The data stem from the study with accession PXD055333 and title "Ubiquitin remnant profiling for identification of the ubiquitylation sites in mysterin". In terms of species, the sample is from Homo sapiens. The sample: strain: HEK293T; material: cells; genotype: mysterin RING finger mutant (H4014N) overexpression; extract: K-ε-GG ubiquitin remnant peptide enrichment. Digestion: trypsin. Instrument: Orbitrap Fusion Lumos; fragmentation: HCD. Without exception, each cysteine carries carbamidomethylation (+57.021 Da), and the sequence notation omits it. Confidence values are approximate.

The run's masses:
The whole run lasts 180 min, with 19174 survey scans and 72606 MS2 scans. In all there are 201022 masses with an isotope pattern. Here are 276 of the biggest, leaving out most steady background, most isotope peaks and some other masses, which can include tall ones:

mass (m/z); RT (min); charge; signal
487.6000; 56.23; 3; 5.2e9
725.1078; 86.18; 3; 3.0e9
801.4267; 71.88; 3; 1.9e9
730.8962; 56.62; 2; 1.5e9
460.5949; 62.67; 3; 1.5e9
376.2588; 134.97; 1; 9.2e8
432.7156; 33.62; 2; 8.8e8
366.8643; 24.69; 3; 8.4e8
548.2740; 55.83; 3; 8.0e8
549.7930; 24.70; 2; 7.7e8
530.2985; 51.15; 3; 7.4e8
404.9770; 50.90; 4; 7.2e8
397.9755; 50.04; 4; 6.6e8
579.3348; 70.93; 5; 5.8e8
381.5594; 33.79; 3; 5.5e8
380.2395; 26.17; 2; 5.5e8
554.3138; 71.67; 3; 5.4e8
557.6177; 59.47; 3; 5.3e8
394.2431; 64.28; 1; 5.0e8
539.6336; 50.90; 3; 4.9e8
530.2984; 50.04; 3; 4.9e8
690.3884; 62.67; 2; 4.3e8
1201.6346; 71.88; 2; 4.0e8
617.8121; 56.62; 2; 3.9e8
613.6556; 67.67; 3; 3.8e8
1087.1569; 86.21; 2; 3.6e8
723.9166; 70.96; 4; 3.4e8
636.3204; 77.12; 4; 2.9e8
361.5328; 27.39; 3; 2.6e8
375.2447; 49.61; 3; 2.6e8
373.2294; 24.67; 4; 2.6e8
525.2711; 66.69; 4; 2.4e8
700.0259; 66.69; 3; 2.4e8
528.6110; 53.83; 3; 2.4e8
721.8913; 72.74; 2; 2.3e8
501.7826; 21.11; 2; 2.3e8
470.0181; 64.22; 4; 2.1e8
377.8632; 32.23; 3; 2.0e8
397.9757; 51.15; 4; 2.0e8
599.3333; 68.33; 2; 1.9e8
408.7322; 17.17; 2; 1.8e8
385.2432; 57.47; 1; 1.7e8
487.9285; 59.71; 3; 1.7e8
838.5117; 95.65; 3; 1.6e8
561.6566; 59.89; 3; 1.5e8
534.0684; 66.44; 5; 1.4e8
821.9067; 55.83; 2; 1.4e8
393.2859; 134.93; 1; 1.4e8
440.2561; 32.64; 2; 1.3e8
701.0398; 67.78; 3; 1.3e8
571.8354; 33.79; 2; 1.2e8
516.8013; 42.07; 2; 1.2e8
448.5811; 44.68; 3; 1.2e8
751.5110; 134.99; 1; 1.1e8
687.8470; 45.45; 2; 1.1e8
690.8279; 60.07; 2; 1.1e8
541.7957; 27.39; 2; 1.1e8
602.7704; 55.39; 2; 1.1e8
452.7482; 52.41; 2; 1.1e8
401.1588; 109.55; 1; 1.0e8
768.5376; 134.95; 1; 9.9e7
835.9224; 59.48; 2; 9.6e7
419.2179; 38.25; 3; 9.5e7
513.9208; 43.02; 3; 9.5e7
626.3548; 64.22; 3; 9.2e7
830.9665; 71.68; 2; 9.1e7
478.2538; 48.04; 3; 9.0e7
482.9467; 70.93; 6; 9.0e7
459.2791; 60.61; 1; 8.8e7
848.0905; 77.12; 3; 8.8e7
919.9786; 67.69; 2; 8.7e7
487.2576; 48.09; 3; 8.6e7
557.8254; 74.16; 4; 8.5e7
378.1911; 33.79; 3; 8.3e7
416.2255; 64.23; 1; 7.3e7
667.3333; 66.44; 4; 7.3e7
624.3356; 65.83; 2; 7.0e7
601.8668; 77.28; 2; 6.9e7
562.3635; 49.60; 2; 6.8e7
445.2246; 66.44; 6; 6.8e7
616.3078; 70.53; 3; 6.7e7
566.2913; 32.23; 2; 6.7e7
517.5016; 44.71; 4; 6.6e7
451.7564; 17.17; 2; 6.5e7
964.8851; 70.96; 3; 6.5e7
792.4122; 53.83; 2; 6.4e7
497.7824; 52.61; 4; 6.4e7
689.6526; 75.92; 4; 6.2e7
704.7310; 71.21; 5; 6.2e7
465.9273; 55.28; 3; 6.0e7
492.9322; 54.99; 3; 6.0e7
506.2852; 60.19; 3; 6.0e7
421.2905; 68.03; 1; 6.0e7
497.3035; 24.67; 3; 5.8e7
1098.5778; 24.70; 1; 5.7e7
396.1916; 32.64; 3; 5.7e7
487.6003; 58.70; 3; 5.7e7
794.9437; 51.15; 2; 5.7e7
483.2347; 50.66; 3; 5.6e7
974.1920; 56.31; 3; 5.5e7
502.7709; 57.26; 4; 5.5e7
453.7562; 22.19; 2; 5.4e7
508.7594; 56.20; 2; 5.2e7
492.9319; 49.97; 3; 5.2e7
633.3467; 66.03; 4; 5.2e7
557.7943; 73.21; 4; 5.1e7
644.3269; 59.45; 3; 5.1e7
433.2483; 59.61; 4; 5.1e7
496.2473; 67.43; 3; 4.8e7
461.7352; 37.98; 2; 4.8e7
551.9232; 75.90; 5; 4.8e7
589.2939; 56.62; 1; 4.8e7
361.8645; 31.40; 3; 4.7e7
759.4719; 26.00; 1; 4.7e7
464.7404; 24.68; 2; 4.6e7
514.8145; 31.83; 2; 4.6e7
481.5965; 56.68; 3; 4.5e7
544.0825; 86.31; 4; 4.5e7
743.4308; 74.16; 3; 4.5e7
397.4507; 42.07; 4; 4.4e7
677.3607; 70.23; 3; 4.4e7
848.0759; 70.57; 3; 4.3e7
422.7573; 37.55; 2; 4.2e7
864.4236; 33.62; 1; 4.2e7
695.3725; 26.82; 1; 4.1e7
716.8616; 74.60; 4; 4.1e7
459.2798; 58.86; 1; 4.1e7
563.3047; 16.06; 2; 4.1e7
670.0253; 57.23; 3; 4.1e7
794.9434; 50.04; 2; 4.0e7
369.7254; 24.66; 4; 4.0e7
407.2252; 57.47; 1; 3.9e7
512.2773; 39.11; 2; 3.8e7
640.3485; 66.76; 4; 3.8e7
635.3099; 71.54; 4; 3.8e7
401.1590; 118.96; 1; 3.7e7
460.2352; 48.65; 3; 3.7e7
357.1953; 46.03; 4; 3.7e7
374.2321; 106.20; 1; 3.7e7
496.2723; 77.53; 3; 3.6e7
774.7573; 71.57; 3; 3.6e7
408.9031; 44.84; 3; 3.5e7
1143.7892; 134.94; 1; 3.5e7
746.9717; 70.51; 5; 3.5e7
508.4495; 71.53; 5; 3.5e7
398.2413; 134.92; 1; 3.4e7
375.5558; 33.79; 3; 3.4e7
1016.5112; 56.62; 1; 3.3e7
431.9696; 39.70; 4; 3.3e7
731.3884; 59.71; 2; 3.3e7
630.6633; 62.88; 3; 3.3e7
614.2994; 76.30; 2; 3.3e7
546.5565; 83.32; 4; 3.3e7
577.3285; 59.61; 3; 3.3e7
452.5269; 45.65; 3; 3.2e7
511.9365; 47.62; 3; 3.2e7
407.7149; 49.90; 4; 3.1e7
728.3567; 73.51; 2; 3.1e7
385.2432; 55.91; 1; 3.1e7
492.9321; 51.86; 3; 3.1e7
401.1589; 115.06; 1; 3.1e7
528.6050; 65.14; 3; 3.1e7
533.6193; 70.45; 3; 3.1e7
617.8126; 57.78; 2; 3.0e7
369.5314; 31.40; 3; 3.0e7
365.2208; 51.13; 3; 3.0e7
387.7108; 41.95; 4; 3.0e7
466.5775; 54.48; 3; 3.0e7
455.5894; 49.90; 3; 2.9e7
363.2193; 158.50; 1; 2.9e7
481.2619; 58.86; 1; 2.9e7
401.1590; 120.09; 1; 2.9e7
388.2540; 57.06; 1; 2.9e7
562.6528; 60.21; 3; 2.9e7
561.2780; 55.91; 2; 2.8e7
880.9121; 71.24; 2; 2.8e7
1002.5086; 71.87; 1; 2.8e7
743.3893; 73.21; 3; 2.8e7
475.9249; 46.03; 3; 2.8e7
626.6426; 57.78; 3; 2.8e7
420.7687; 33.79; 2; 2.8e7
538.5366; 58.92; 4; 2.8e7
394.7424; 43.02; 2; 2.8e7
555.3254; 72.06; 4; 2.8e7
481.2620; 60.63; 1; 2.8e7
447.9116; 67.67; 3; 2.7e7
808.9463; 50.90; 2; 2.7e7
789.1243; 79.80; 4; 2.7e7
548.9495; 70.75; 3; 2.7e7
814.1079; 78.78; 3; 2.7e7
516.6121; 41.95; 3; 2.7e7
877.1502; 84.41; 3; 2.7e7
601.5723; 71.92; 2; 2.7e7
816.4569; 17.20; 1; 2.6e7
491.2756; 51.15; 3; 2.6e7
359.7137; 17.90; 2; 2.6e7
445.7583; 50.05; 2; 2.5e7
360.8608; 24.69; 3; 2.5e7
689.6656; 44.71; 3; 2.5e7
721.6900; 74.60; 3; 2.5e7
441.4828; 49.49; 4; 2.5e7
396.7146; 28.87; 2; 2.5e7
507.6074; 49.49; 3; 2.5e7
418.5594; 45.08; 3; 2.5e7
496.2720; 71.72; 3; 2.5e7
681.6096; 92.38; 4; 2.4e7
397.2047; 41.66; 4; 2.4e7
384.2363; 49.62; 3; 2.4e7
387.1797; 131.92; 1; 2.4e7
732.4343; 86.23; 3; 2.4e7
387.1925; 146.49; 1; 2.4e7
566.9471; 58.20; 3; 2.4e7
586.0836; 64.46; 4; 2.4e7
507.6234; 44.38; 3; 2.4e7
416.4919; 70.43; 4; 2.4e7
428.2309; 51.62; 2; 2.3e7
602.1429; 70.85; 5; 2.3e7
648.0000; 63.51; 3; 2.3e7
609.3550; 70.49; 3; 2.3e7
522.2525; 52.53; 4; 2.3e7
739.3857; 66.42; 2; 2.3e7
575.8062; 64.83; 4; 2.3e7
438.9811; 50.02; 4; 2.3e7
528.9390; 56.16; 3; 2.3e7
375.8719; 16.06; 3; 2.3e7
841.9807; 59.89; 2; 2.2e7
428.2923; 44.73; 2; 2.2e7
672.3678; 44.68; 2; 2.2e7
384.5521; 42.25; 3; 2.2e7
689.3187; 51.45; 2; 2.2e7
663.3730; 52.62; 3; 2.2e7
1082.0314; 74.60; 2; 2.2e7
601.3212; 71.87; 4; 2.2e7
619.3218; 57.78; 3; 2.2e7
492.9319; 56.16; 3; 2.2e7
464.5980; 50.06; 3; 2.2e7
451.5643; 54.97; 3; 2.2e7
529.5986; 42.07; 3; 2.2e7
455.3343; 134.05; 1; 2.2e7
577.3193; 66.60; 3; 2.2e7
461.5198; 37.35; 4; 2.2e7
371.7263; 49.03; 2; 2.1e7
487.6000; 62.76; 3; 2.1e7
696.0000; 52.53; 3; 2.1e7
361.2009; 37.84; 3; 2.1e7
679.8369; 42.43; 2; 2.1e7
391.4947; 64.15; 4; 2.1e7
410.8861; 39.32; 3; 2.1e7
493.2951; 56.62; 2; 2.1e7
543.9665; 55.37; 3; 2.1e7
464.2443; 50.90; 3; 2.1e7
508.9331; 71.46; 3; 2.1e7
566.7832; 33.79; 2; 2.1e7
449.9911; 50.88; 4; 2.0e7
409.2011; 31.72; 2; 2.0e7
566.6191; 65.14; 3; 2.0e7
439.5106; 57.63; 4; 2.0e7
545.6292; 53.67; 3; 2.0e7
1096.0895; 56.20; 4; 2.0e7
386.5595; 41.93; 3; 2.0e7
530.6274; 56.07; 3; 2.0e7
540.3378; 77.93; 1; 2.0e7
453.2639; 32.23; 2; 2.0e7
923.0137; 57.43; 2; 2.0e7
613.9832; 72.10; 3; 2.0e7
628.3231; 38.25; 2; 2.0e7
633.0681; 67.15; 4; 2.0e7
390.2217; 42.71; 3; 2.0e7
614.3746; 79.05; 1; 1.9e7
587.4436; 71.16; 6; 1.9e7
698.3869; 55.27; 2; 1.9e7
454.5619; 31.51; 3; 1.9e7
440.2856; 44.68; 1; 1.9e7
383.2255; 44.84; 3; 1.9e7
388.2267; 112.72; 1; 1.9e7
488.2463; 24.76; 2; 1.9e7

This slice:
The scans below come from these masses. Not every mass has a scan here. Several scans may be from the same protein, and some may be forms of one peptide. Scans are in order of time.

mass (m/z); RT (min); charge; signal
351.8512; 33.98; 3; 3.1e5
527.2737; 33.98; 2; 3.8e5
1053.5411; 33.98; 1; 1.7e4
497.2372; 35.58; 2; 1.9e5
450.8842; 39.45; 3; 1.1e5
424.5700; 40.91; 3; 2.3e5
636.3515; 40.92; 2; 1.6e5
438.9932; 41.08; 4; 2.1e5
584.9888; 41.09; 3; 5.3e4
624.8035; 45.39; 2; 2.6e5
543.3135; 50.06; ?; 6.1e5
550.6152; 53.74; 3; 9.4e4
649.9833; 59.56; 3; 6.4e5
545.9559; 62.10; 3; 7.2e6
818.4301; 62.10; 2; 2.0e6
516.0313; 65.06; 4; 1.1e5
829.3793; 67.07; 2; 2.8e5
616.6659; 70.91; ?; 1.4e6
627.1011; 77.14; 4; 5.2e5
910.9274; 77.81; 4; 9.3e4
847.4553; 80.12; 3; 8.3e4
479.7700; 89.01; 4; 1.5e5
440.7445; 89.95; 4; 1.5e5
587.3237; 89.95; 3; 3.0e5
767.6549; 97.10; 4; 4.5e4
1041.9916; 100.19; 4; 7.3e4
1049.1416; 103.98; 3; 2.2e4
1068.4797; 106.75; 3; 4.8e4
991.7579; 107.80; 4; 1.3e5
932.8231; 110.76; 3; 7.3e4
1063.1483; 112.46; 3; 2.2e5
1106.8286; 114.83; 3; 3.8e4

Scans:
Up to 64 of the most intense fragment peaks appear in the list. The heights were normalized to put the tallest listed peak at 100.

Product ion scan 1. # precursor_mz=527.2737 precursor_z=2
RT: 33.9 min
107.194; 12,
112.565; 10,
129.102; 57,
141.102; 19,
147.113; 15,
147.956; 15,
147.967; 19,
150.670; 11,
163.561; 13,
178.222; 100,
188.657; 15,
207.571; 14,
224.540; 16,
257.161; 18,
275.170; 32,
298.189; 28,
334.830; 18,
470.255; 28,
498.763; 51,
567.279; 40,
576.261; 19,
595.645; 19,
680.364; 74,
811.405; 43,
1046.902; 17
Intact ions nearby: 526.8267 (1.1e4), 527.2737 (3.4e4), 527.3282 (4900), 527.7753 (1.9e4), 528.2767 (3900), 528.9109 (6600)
Fragment ions:
129.102 y1-H2O
147.113 y1
257.161 y2-H2O
275.170 y2
567.279 y4
680.364 y5
811.405 y6
Interpretation: K[GG]MIYEQK
Confidence in the match: 0.99
Source protein: Ubiquitin carboxyl-terminal hydrolase isozyme L5 (UCHL5, Q9Y5K5)

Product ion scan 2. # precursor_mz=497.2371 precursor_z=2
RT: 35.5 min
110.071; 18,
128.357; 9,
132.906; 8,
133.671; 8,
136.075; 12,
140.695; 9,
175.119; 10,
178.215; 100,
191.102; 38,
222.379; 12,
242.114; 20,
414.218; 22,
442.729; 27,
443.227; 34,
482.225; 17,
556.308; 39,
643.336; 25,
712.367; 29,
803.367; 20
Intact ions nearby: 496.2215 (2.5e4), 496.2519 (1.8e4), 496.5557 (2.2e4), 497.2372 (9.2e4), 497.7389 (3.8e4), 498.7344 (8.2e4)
Fragment ions:
191.102 y2
443.227 b3
556.308 b4
643.336 b5
803.367 b6
Interpretation: K[GG]EALSCTA
Confidence in the match: 0.99
Source protein: Inactive hydroxysteroid dehydrogenase-like protein 1 (HSDL1, Q3SXM5)

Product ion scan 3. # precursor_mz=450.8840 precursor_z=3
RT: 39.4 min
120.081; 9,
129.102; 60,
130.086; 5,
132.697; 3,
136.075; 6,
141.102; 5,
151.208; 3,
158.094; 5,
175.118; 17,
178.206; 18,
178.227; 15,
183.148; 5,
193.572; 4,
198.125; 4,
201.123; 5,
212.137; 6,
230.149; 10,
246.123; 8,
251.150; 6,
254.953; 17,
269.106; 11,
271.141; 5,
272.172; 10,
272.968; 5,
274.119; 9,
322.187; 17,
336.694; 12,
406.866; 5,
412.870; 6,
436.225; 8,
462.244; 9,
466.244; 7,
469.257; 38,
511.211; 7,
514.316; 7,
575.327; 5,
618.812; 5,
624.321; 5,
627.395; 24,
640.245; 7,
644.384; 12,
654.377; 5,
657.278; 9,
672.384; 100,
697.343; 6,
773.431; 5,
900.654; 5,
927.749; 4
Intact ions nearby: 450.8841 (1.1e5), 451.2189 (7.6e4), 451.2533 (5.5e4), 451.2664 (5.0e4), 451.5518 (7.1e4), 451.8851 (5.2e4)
Fragment ions:
120.081 imm F
158.094 y1-NH3
175.118 y1
269.106 b2
322.187 y2
469.257 y3
511.211 b4
640.245 b5
Interpretation: HMQNEK[GG]FFR
Confidence in the match: 0.99
Source protein: Aryl hydrocarbon receptor (AHR, P35869)

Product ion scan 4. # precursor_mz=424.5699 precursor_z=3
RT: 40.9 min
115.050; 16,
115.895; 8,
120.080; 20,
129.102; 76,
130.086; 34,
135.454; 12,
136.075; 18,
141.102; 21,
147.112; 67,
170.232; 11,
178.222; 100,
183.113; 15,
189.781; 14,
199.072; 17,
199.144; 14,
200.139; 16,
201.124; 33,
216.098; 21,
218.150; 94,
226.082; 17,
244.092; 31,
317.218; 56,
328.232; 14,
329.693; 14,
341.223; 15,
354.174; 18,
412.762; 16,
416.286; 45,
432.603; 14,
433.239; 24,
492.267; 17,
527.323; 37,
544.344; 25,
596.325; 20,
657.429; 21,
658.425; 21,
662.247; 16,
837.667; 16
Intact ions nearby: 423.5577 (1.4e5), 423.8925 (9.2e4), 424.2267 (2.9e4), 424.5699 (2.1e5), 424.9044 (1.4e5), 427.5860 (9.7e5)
Fragment ions:
129.102 y1-H2O
130.086 y1-NH3
147.112 y1
199.144 int. VV
200.139 y2-H2O
201.124 y2-NH3
216.098 a2
218.150 y2
226.082 b2-H2O
244.092 b2
317.218 y3
416.286 y4
527.323 y5-NH3
544.344 y5
657.429 y6
Interpretation: NEEK[GG]LQVVAK
Confidence in the match: 0.99
Source protein: Inactive hydroxysteroid dehydrogenase-like protein 1 (HSDL1, Q3SXM5)

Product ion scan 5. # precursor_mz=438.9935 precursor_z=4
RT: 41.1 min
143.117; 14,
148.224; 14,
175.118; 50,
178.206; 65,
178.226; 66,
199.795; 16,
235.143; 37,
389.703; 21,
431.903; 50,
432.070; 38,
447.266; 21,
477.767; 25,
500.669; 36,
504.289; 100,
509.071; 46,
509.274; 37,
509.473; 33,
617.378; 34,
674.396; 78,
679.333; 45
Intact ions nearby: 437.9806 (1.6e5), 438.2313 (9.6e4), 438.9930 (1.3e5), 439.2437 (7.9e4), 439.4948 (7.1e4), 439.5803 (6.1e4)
Fragment ions:
175.118 y1
235.143 a2
389.703 b7²⁺
504.289 y3
617.378 y4
674.396 y5
679.333 b6
Interpretation: VYAHHAVSTLGISK[GG]R
Confidence in the match: 0.90
Source protein: Inactive hydroxysteroid dehydrogenase-like protein 1 (HSDL1, Q3SXM5)

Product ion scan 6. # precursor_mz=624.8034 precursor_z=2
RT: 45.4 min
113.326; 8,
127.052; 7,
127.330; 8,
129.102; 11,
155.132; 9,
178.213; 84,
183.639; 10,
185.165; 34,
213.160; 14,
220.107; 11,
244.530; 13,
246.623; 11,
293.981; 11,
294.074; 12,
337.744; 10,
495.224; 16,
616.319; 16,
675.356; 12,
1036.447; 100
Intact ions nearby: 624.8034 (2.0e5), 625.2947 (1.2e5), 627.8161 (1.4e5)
Fragment ions: none
Interpretation: no reliable match

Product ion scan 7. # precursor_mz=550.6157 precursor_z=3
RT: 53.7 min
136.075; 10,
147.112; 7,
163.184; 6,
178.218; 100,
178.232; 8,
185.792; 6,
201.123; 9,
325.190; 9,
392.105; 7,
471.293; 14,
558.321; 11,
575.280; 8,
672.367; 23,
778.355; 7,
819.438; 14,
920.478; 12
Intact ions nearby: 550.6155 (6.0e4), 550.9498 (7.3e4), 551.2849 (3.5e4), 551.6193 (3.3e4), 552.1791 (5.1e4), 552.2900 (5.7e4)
Fragment ions:
147.112 y1
471.293 y4
558.321 y5
672.367 y6
819.438 y7
920.478 y8
Interpretation: INEMK[GG]TFNSPNLK
Confidence in the match: 0.99
Source protein: Roundabout homolog 1 (ROBO1, Q9Y6N7)

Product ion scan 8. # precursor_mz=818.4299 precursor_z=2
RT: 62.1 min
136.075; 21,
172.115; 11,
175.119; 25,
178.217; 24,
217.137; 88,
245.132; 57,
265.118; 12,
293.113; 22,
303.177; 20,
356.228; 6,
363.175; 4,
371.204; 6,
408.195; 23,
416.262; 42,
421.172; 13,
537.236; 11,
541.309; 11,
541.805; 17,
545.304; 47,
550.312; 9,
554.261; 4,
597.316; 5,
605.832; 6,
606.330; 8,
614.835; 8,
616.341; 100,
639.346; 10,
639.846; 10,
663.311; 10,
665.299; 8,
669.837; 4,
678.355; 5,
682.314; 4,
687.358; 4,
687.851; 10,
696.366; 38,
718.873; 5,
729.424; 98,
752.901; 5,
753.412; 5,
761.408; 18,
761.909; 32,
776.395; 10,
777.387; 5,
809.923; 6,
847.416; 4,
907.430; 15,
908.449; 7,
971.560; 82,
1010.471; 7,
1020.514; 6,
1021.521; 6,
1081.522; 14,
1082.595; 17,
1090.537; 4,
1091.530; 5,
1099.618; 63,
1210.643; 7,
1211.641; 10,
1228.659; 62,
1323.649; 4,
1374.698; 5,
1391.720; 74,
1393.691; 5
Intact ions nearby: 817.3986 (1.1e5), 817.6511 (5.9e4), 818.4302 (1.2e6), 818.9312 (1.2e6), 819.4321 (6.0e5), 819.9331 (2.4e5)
Fragment ions:
136.075 imm Y
175.119 y1
217.137 a2
245.132 b2
265.118 int. YE-CO
293.113 int. YE
303.177 y2
356.228 int. K[GG]I
371.204 int. QK[GG]
408.195 b3
416.262 y3
421.172 int. YEQ
537.236 b4
541.309 y8-H2O²⁺
541.805 y8-NH3²⁺
545.304 y4
550.312 y8²⁺
605.832 y9-H2O²⁺
606.330 y9-H2O²⁺ M+1
614.835 y9²⁺
616.341 y5
663.311 int. YEQK[GG]
665.299 b5
687.358 y10-H2O²⁺
687.851 y10-NH3²⁺
696.366 y10²⁺
729.424 y6
752.901 y11²⁺
809.923 prec-NH3²⁺
907.430 b6
971.560 y7
1020.514 b7
1021.521 b7 M+1
1082.595 y8-NH3
1099.618 y8
1210.643 y9-H2O
1211.641 y9-NH3
1228.659 y9
1374.698 y10-NH3
1391.720 y10
Interpretation: MIYEQK[GG]IAELQR
Confidence in the match: 0.99
Source protein: Ubiquitin carboxyl-terminal hydrolase isozyme L5 (UCHL5, Q9Y5K5)

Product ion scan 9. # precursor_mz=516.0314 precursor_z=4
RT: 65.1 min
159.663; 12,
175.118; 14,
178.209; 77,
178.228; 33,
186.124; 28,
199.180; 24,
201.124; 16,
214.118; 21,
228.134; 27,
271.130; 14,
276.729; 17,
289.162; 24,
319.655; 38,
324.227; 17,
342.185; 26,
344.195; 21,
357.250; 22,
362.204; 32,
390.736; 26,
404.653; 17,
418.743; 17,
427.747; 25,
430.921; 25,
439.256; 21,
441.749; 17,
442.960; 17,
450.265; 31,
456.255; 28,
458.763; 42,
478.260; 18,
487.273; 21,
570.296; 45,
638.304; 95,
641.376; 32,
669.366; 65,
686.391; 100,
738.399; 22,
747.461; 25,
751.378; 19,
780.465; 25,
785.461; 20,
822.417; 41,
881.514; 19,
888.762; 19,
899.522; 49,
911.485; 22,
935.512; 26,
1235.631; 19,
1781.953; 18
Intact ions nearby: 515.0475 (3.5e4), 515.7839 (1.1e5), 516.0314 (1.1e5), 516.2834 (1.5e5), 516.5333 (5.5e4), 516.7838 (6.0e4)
Fragment ions:
175.118 y1
228.134 b2
271.130 y4²⁺
289.162 y2
319.655 y5²⁺
430.921 y10³⁺
638.304 y5
738.399 y12²⁺
751.378 y6
822.417 y7
935.512 y8
Interpretation: INVCVGQK[GG]IIALPHDNR
Confidence in the match: 0.99
Source protein: WD repeat-containing protein 37 (WDR37, Q9Y2I8)

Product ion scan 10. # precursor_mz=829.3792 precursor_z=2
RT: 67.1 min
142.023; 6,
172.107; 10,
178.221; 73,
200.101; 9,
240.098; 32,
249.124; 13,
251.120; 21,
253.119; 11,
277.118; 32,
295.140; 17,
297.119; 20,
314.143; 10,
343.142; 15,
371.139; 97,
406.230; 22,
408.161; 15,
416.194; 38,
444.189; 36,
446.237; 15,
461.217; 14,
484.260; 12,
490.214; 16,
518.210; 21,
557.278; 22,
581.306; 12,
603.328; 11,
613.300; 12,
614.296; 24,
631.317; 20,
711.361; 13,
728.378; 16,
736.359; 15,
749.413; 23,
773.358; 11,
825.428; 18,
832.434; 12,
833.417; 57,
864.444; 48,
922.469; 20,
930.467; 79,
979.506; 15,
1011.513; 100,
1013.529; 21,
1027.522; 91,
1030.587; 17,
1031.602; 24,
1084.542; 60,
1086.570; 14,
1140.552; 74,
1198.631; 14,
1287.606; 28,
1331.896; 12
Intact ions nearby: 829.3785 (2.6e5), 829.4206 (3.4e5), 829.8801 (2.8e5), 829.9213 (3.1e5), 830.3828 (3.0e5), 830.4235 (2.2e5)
Fragment ions:
240.098 b2
343.142 a3
371.139 b3
406.230 y4
408.161 int. MFE
490.214 a4
518.210 b4
749.413 y6
864.444 y7
1011.513 y8
1140.552 y9
1287.606 y10
Interpretation: [Gln->pyro-Glu]-QQMFEFDTK[GG]TSAK
Confidence in the match: 0.95
Source protein: Ubiquitin carboxyl-terminal hydrolase isozyme L5 (UCHL5, Q9Y5K5)

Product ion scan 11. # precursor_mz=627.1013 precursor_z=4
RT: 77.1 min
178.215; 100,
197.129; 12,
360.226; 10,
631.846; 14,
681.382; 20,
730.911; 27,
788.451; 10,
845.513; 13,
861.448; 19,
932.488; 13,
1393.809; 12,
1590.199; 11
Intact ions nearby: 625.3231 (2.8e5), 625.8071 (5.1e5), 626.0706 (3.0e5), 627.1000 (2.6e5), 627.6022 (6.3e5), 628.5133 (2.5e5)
Fragment ions:
197.129 b2
360.226 y4
631.846 b11²⁺
681.382 b12²⁺
730.911 b13²⁺
861.448 y8
932.488 y9
Interpretation: VPLTSLK[GG]SHQGVVIASDWLVGGK
Confidence in the match: 0.90
Source protein: WD repeat-containing protein 37 (WDR37, Q9Y2I8)

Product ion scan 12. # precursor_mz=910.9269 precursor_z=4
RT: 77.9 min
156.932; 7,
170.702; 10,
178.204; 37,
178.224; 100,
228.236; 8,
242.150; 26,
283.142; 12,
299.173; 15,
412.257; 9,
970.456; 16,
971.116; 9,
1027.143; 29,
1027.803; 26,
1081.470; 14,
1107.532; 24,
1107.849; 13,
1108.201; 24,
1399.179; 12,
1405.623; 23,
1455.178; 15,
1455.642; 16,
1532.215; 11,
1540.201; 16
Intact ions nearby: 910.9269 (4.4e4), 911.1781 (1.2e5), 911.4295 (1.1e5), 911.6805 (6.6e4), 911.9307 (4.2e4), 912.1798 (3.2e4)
Fragment ions: none
Interpretation: no peptide assigned

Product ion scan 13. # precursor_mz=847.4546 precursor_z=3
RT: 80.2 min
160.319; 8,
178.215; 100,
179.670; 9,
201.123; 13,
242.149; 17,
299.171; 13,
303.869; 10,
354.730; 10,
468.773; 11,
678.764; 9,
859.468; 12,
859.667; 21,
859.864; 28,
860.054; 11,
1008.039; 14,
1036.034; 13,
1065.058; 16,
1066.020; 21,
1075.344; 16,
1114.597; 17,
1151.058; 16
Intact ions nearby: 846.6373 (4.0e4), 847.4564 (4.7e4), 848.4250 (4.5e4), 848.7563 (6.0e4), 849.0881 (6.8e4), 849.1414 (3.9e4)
Fragment ions: none
Interpretation: unidentified

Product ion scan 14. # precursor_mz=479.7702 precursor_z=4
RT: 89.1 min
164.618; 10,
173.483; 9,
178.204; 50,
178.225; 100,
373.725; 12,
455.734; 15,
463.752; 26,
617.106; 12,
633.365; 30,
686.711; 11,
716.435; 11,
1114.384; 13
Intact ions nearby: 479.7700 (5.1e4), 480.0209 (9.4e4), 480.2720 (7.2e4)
Fragment ions:
373.725 y6²⁺
463.752 b6²⁺
633.365 y5
Interpretation: RK[GG]HNYLPFIMELLK
Confidence in the match: 0.60
Source protein: Ubiquitin carboxyl-terminal hydrolase isozyme L5 (UCHL5, Q9Y5K5), if the peptide is right

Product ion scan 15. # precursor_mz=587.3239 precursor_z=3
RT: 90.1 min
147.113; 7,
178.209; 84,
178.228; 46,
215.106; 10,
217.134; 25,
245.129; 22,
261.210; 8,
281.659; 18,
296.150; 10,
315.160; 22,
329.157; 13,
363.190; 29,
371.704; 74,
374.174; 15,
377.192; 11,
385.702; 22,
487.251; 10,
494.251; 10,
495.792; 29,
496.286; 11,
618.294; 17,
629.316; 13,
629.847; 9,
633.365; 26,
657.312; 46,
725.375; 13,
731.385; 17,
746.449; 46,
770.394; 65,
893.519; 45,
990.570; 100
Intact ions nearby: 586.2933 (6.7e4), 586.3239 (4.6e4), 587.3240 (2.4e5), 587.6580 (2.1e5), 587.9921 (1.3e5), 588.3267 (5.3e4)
Fragment ions:
147.113 y1
217.134 int. PF-CO
245.129 int. PF
329.157 b4²⁺
374.174 int. IME
377.192 b5-NH3²⁺
385.702 b5²⁺
494.251 b3
495.792 y8²⁺
618.294 int. PFIME
629.316 a4
633.365 y5
657.312 b4
731.385 int. PFIMEL
746.449 y6
770.394 b5
893.519 y7
990.570 y8
Interpretation: K[GG]HNYLPFIMELLK
Confidence in the match: 0.99
Source protein: Ubiquitin carboxyl-terminal hydrolase isozyme L5 (UCHL5, Q9Y5K5)

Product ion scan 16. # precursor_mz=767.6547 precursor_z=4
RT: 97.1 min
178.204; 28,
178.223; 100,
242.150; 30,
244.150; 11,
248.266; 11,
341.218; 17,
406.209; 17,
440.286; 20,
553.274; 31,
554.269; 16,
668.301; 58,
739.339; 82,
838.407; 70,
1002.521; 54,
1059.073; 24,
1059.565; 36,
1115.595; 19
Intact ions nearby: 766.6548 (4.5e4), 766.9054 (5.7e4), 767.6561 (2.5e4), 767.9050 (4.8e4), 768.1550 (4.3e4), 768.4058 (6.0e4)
Fragment ions:
242.150 b2
341.218 b3
406.209 y4
440.286 b4
553.274 y5
668.301 y6
739.339 y7
838.407 y8
1002.521 b17²⁺
1059.073 b18²⁺
1115.595 b19²⁺
Interpretation: LQVVAK[GG]DIADTYKVETDIIVADFSSGR
Confidence in the match: 0.50
Runners-up: LQVVAKDIADTYK[GG]VETDIIVADFSSGR (prob. 0.40)
Localization is not certain.
Source protein: Inactive hydroxysteroid dehydrogenase-like protein 1 (HSDL1, Q3SXM5)

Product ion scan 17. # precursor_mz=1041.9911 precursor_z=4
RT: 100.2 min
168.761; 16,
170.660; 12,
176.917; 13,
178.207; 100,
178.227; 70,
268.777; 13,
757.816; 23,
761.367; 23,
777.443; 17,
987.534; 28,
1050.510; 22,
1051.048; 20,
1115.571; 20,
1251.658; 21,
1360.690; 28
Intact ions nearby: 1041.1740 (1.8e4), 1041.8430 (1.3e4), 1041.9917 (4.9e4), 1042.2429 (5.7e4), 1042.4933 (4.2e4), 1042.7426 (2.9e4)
Fragment ions:
761.367 y6
987.534 y8
1050.510 y17-NH3²⁺
1115.571 y18²⁺
1360.690 y11
Interpretation: QLAEEPM[Oxidation]DTDQGNSMLSAIQSEVAK[GG]NQMLIEEEVQK via the M+1 peak
Confidence in the match: 0.30
Runners-up: QLAEEPMDTDQGNSM[Oxidation]LSAIQSEVAK[GG]NQMLIEEEVQK via the M+1 peak (prob. 0.25)
Localization is not certain.
Source protein: a variant or close relative of Ubiquitin carboxyl-terminal hydrolase isozyme L5 (UCHL5, Q9Y5K5), if the peptide is right

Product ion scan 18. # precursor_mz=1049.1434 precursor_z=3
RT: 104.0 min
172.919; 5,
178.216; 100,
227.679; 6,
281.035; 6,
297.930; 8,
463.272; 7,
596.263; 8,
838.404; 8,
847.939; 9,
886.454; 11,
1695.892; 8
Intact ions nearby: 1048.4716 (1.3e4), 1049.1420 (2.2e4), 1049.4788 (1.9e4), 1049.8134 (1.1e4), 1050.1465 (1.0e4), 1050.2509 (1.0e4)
Fragment ions:
596.263 y5
838.404 y6
847.939 y14²⁺
Interpretation: TGNAGEWCLMESDPGVFTELIK[GG]GFGCR
Confidence in the match: 0.60
Source protein: Ubiquitin carboxyl-terminal hydrolase isozyme L5 (UCHL5, Q9Y5K5), if the peptide is right

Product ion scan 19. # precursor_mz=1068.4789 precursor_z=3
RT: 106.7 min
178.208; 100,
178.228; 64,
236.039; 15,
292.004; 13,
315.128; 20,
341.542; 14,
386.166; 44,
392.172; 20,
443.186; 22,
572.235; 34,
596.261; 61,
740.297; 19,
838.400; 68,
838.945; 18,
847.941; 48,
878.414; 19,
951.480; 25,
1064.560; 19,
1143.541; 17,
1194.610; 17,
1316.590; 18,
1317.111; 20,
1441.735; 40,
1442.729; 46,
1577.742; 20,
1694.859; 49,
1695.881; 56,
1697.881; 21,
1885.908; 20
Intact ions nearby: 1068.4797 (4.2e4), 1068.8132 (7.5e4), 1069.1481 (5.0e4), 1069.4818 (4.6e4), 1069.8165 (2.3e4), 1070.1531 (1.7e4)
Fragment ions:
315.128 b3
386.166 b4
392.172 y3
443.186 b5
572.235 b6
596.261 y5
740.297 b7-H2O
838.400 y6
838.945 y14-H2O²⁺
847.941 y14²⁺
951.480 y7
1064.560 y8
1143.541 y19²⁺
1316.590 y21²⁺
1441.735 y11
1442.729 y11 M+1
1694.859 y14
Interpretation: [Acetyl]-TGNAGEWCLM[Oxidation]ESDPGVFTELIK[GG]GFGCR
Confidence in the match: 0.90
Source protein: Ubiquitin carboxyl-terminal hydrolase isozyme L5 (UCHL5, Q9Y5K5)

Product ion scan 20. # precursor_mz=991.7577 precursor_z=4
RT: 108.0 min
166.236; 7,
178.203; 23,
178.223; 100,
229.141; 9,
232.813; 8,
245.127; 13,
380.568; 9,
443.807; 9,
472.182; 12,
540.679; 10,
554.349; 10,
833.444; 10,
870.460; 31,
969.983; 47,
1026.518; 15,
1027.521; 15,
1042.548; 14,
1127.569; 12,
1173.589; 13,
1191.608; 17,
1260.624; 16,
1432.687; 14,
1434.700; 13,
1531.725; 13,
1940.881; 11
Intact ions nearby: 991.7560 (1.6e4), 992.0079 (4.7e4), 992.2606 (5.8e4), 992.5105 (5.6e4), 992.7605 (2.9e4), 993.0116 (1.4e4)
Fragment ions:
870.460 y7
969.983 y17²⁺
1026.518 y18²⁺
1042.548 y9
1173.589 y10
1260.624 y11
1432.687 y13
Interpretation: ALQYEYASK[GG]GIFVQSLIPFYVATSMTAPSNFLHR
Confidence in the match: 0.60
Source protein: Inactive hydroxysteroid dehydrogenase-like protein 1 (HSDL1, Q3SXM5), if the peptide is right

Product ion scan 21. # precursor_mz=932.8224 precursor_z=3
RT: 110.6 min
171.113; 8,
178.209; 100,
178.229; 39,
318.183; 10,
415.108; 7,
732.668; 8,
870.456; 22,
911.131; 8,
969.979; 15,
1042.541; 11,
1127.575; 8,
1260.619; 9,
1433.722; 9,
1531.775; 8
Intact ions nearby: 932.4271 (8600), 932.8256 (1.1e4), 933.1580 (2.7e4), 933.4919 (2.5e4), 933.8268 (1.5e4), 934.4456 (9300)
Fragment ions:
171.113 b2
318.183 b3
870.456 y7
969.979 y17²⁺
1042.541 y9
1260.619 y11
1531.775 y14
Interpretation: GIFVQSLIPFYVATSMTAPSNFLHR
Confidence in the match: 0.90
Source protein: Inactive hydroxysteroid dehydrogenase-like protein 1 (HSDL1, Q3SXM5)

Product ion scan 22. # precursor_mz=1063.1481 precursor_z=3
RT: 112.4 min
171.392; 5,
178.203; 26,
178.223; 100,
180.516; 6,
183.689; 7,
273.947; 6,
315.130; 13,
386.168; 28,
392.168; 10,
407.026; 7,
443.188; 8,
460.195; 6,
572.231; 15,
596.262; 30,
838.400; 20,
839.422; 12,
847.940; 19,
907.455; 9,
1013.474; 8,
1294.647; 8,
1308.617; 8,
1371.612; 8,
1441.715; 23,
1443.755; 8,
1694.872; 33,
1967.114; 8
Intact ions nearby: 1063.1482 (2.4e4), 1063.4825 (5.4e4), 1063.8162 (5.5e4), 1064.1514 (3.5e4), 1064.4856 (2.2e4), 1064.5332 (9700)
Relative to scan 19, the neutral mass is about 15.99 Da lighter. Recurring here: that scan's b5, b6, y3, y5, y6, y11, y14 and y14²⁺. Moved by the same mass, divided by the ion's charge: scan 19's y21²⁺ to 1308.617.
Fragment ions:
315.130 b3
386.168 b4
392.168 y3
443.188 b5
572.231 b6
596.262 y5
838.400 y6
839.422 y14-NH3²⁺
847.940 y14²⁺
1294.647 y10
1308.617 y21²⁺
1441.715 y11
1694.872 y14
Interpretation: [Acetyl]-TGNAGEWCLMESDPGVFTELIK[GG]GFGCR
Confidence in the match: 0.90
Source protein: Ubiquitin carboxyl-terminal hydrolase isozyme L5 (UCHL5, Q9Y5K5)

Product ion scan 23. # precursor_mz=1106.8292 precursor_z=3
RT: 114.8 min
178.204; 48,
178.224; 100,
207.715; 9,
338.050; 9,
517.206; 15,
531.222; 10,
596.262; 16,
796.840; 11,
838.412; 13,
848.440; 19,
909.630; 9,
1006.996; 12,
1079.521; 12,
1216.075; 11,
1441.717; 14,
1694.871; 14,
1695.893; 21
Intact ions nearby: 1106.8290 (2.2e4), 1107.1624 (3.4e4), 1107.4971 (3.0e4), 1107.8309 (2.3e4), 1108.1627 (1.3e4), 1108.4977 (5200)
Against scan 22, the neutral mass is about 131.04 Da heavier. Shared peaks include scan 22's y5, y6, y11 and y14. Shifted by that mass: that scan's b4 to 517.206 (b5 here).
Fragment ions:
517.206 b5
596.262 y5
838.412 y6
1441.717 y11
1694.871 y14
Interpretation: [Acetyl]-MTGNAGEWCLMESDPGVFTELIK[GG]GFGCR
Confidence in the match: 0.60
Source protein: Ubiquitin carboxyl-terminal hydrolase isozyme L5 (UCHL5, Q9Y5K5), if the peptide is right

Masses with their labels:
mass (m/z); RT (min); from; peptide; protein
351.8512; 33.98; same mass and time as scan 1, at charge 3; K[GG]MIYEQK; UCHL5
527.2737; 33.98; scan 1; K[GG]MIYEQK; UCHL5
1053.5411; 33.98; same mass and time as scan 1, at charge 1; K[GG]MIYEQK; UCHL5
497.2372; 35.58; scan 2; K[GG]EALSCTA; HSDL1
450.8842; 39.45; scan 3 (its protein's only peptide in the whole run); HMQNEK[GG]FFR; AHR (rests on one peptide)
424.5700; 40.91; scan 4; NEEK[GG]LQVVAK; HSDL1
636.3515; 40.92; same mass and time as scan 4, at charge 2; NEEK[GG]LQVVAK; HSDL1
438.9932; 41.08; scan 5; VYAHHAVSTLGISK[GG]R; HSDL1
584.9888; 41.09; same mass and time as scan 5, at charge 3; VYAHHAVSTLGISK[GG]R; HSDL1
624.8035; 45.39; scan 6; unlabelled; -
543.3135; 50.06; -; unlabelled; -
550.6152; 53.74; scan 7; INEMK[GG]TFNSPNLK; ROBO1
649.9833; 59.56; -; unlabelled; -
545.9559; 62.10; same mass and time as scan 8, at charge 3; MIYEQK[GG]IAELQR; UCHL5
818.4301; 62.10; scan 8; MIYEQK[GG]IAELQR; UCHL5
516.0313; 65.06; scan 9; INVCVGQK[GG]IIALPHDNR; WDR37
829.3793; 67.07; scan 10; [Gln->pyro-Glu]-QQMFEFDTK[GG]TSAK; UCHL5
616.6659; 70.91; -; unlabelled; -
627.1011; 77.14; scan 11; VPLTSLK[GG]SHQGVVIASDWLVGGK; WDR37
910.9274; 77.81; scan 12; unlabelled; -
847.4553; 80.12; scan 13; unlabelled; -
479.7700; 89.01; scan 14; RK[GG]HNYLPFIMELLK (uncertain); UCHL5, if the peptide is right
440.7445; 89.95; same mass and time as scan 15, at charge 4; K[GG]HNYLPFIMELLK; UCHL5
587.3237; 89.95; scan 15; K[GG]HNYLPFIMELLK; UCHL5
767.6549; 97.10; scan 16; LQVVAK[GG]DIADTYKVETDIIVADFSSGR (site uncertain); HSDL1
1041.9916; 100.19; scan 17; QLAEEPM[Oxidation]DTDQGNSMLSAIQSEVAK[GG]NQMLIEEEVQK via the M+1 peak (only a guess); a variant or close relative of UCHL5, if the peptide is right
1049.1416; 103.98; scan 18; TGNAGEWCLMESDPGVFTELIK[GG]GFGCR (uncertain); UCHL5, if the peptide is right
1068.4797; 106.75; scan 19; [Acetyl]-TGNAGEWCLM[Oxidation]ESDPGVFTELIK[GG]GFGCR; UCHL5
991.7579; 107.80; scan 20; ALQYEYASK[GG]GIFVQSLIPFYVATSMTAPSNFLHR (uncertain); HSDL1, if the peptide is right
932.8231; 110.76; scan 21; GIFVQSLIPFYVATSMTAPSNFLHR; HSDL1
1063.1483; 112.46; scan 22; [Acetyl]-TGNAGEWCLMESDPGVFTELIK[GG]GFGCR; UCHL5
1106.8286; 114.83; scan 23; [Acetyl]-MTGNAGEWCLMESDPGVFTELIK[GG]GFGCR (uncertain); UCHL5, if the peptide is right

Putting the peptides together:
- Scans 1, 8, 10, 15, 19 and 22: 5 peptides of Ubiquitin carboxyl-terminal hydrolase isozyme L5 (UCHL5, Q9Y5K5). These scans cover residues 2-28, 146-158, 228-240 and 289-301 of its 329 residues. Scans 14, 17, 18 and 23 may belong here too.
- Scans 2, 4, 5, 16 and 21: 5 peptides of Inactive hydroxysteroid dehydrogenase-like protein 1 (HSDL1, Q3SXM5). These scans cover residues 100-130, 240-264, 274-288 and 323-330 of its 330 residues. Scan 20 may belong here too.
- Scans 9 and 11: 2 peptides of WD repeat-containing protein 37 (WDR37, Q9Y2I8). These scans cover residues 272-294 and 414-430 of its 494 residues.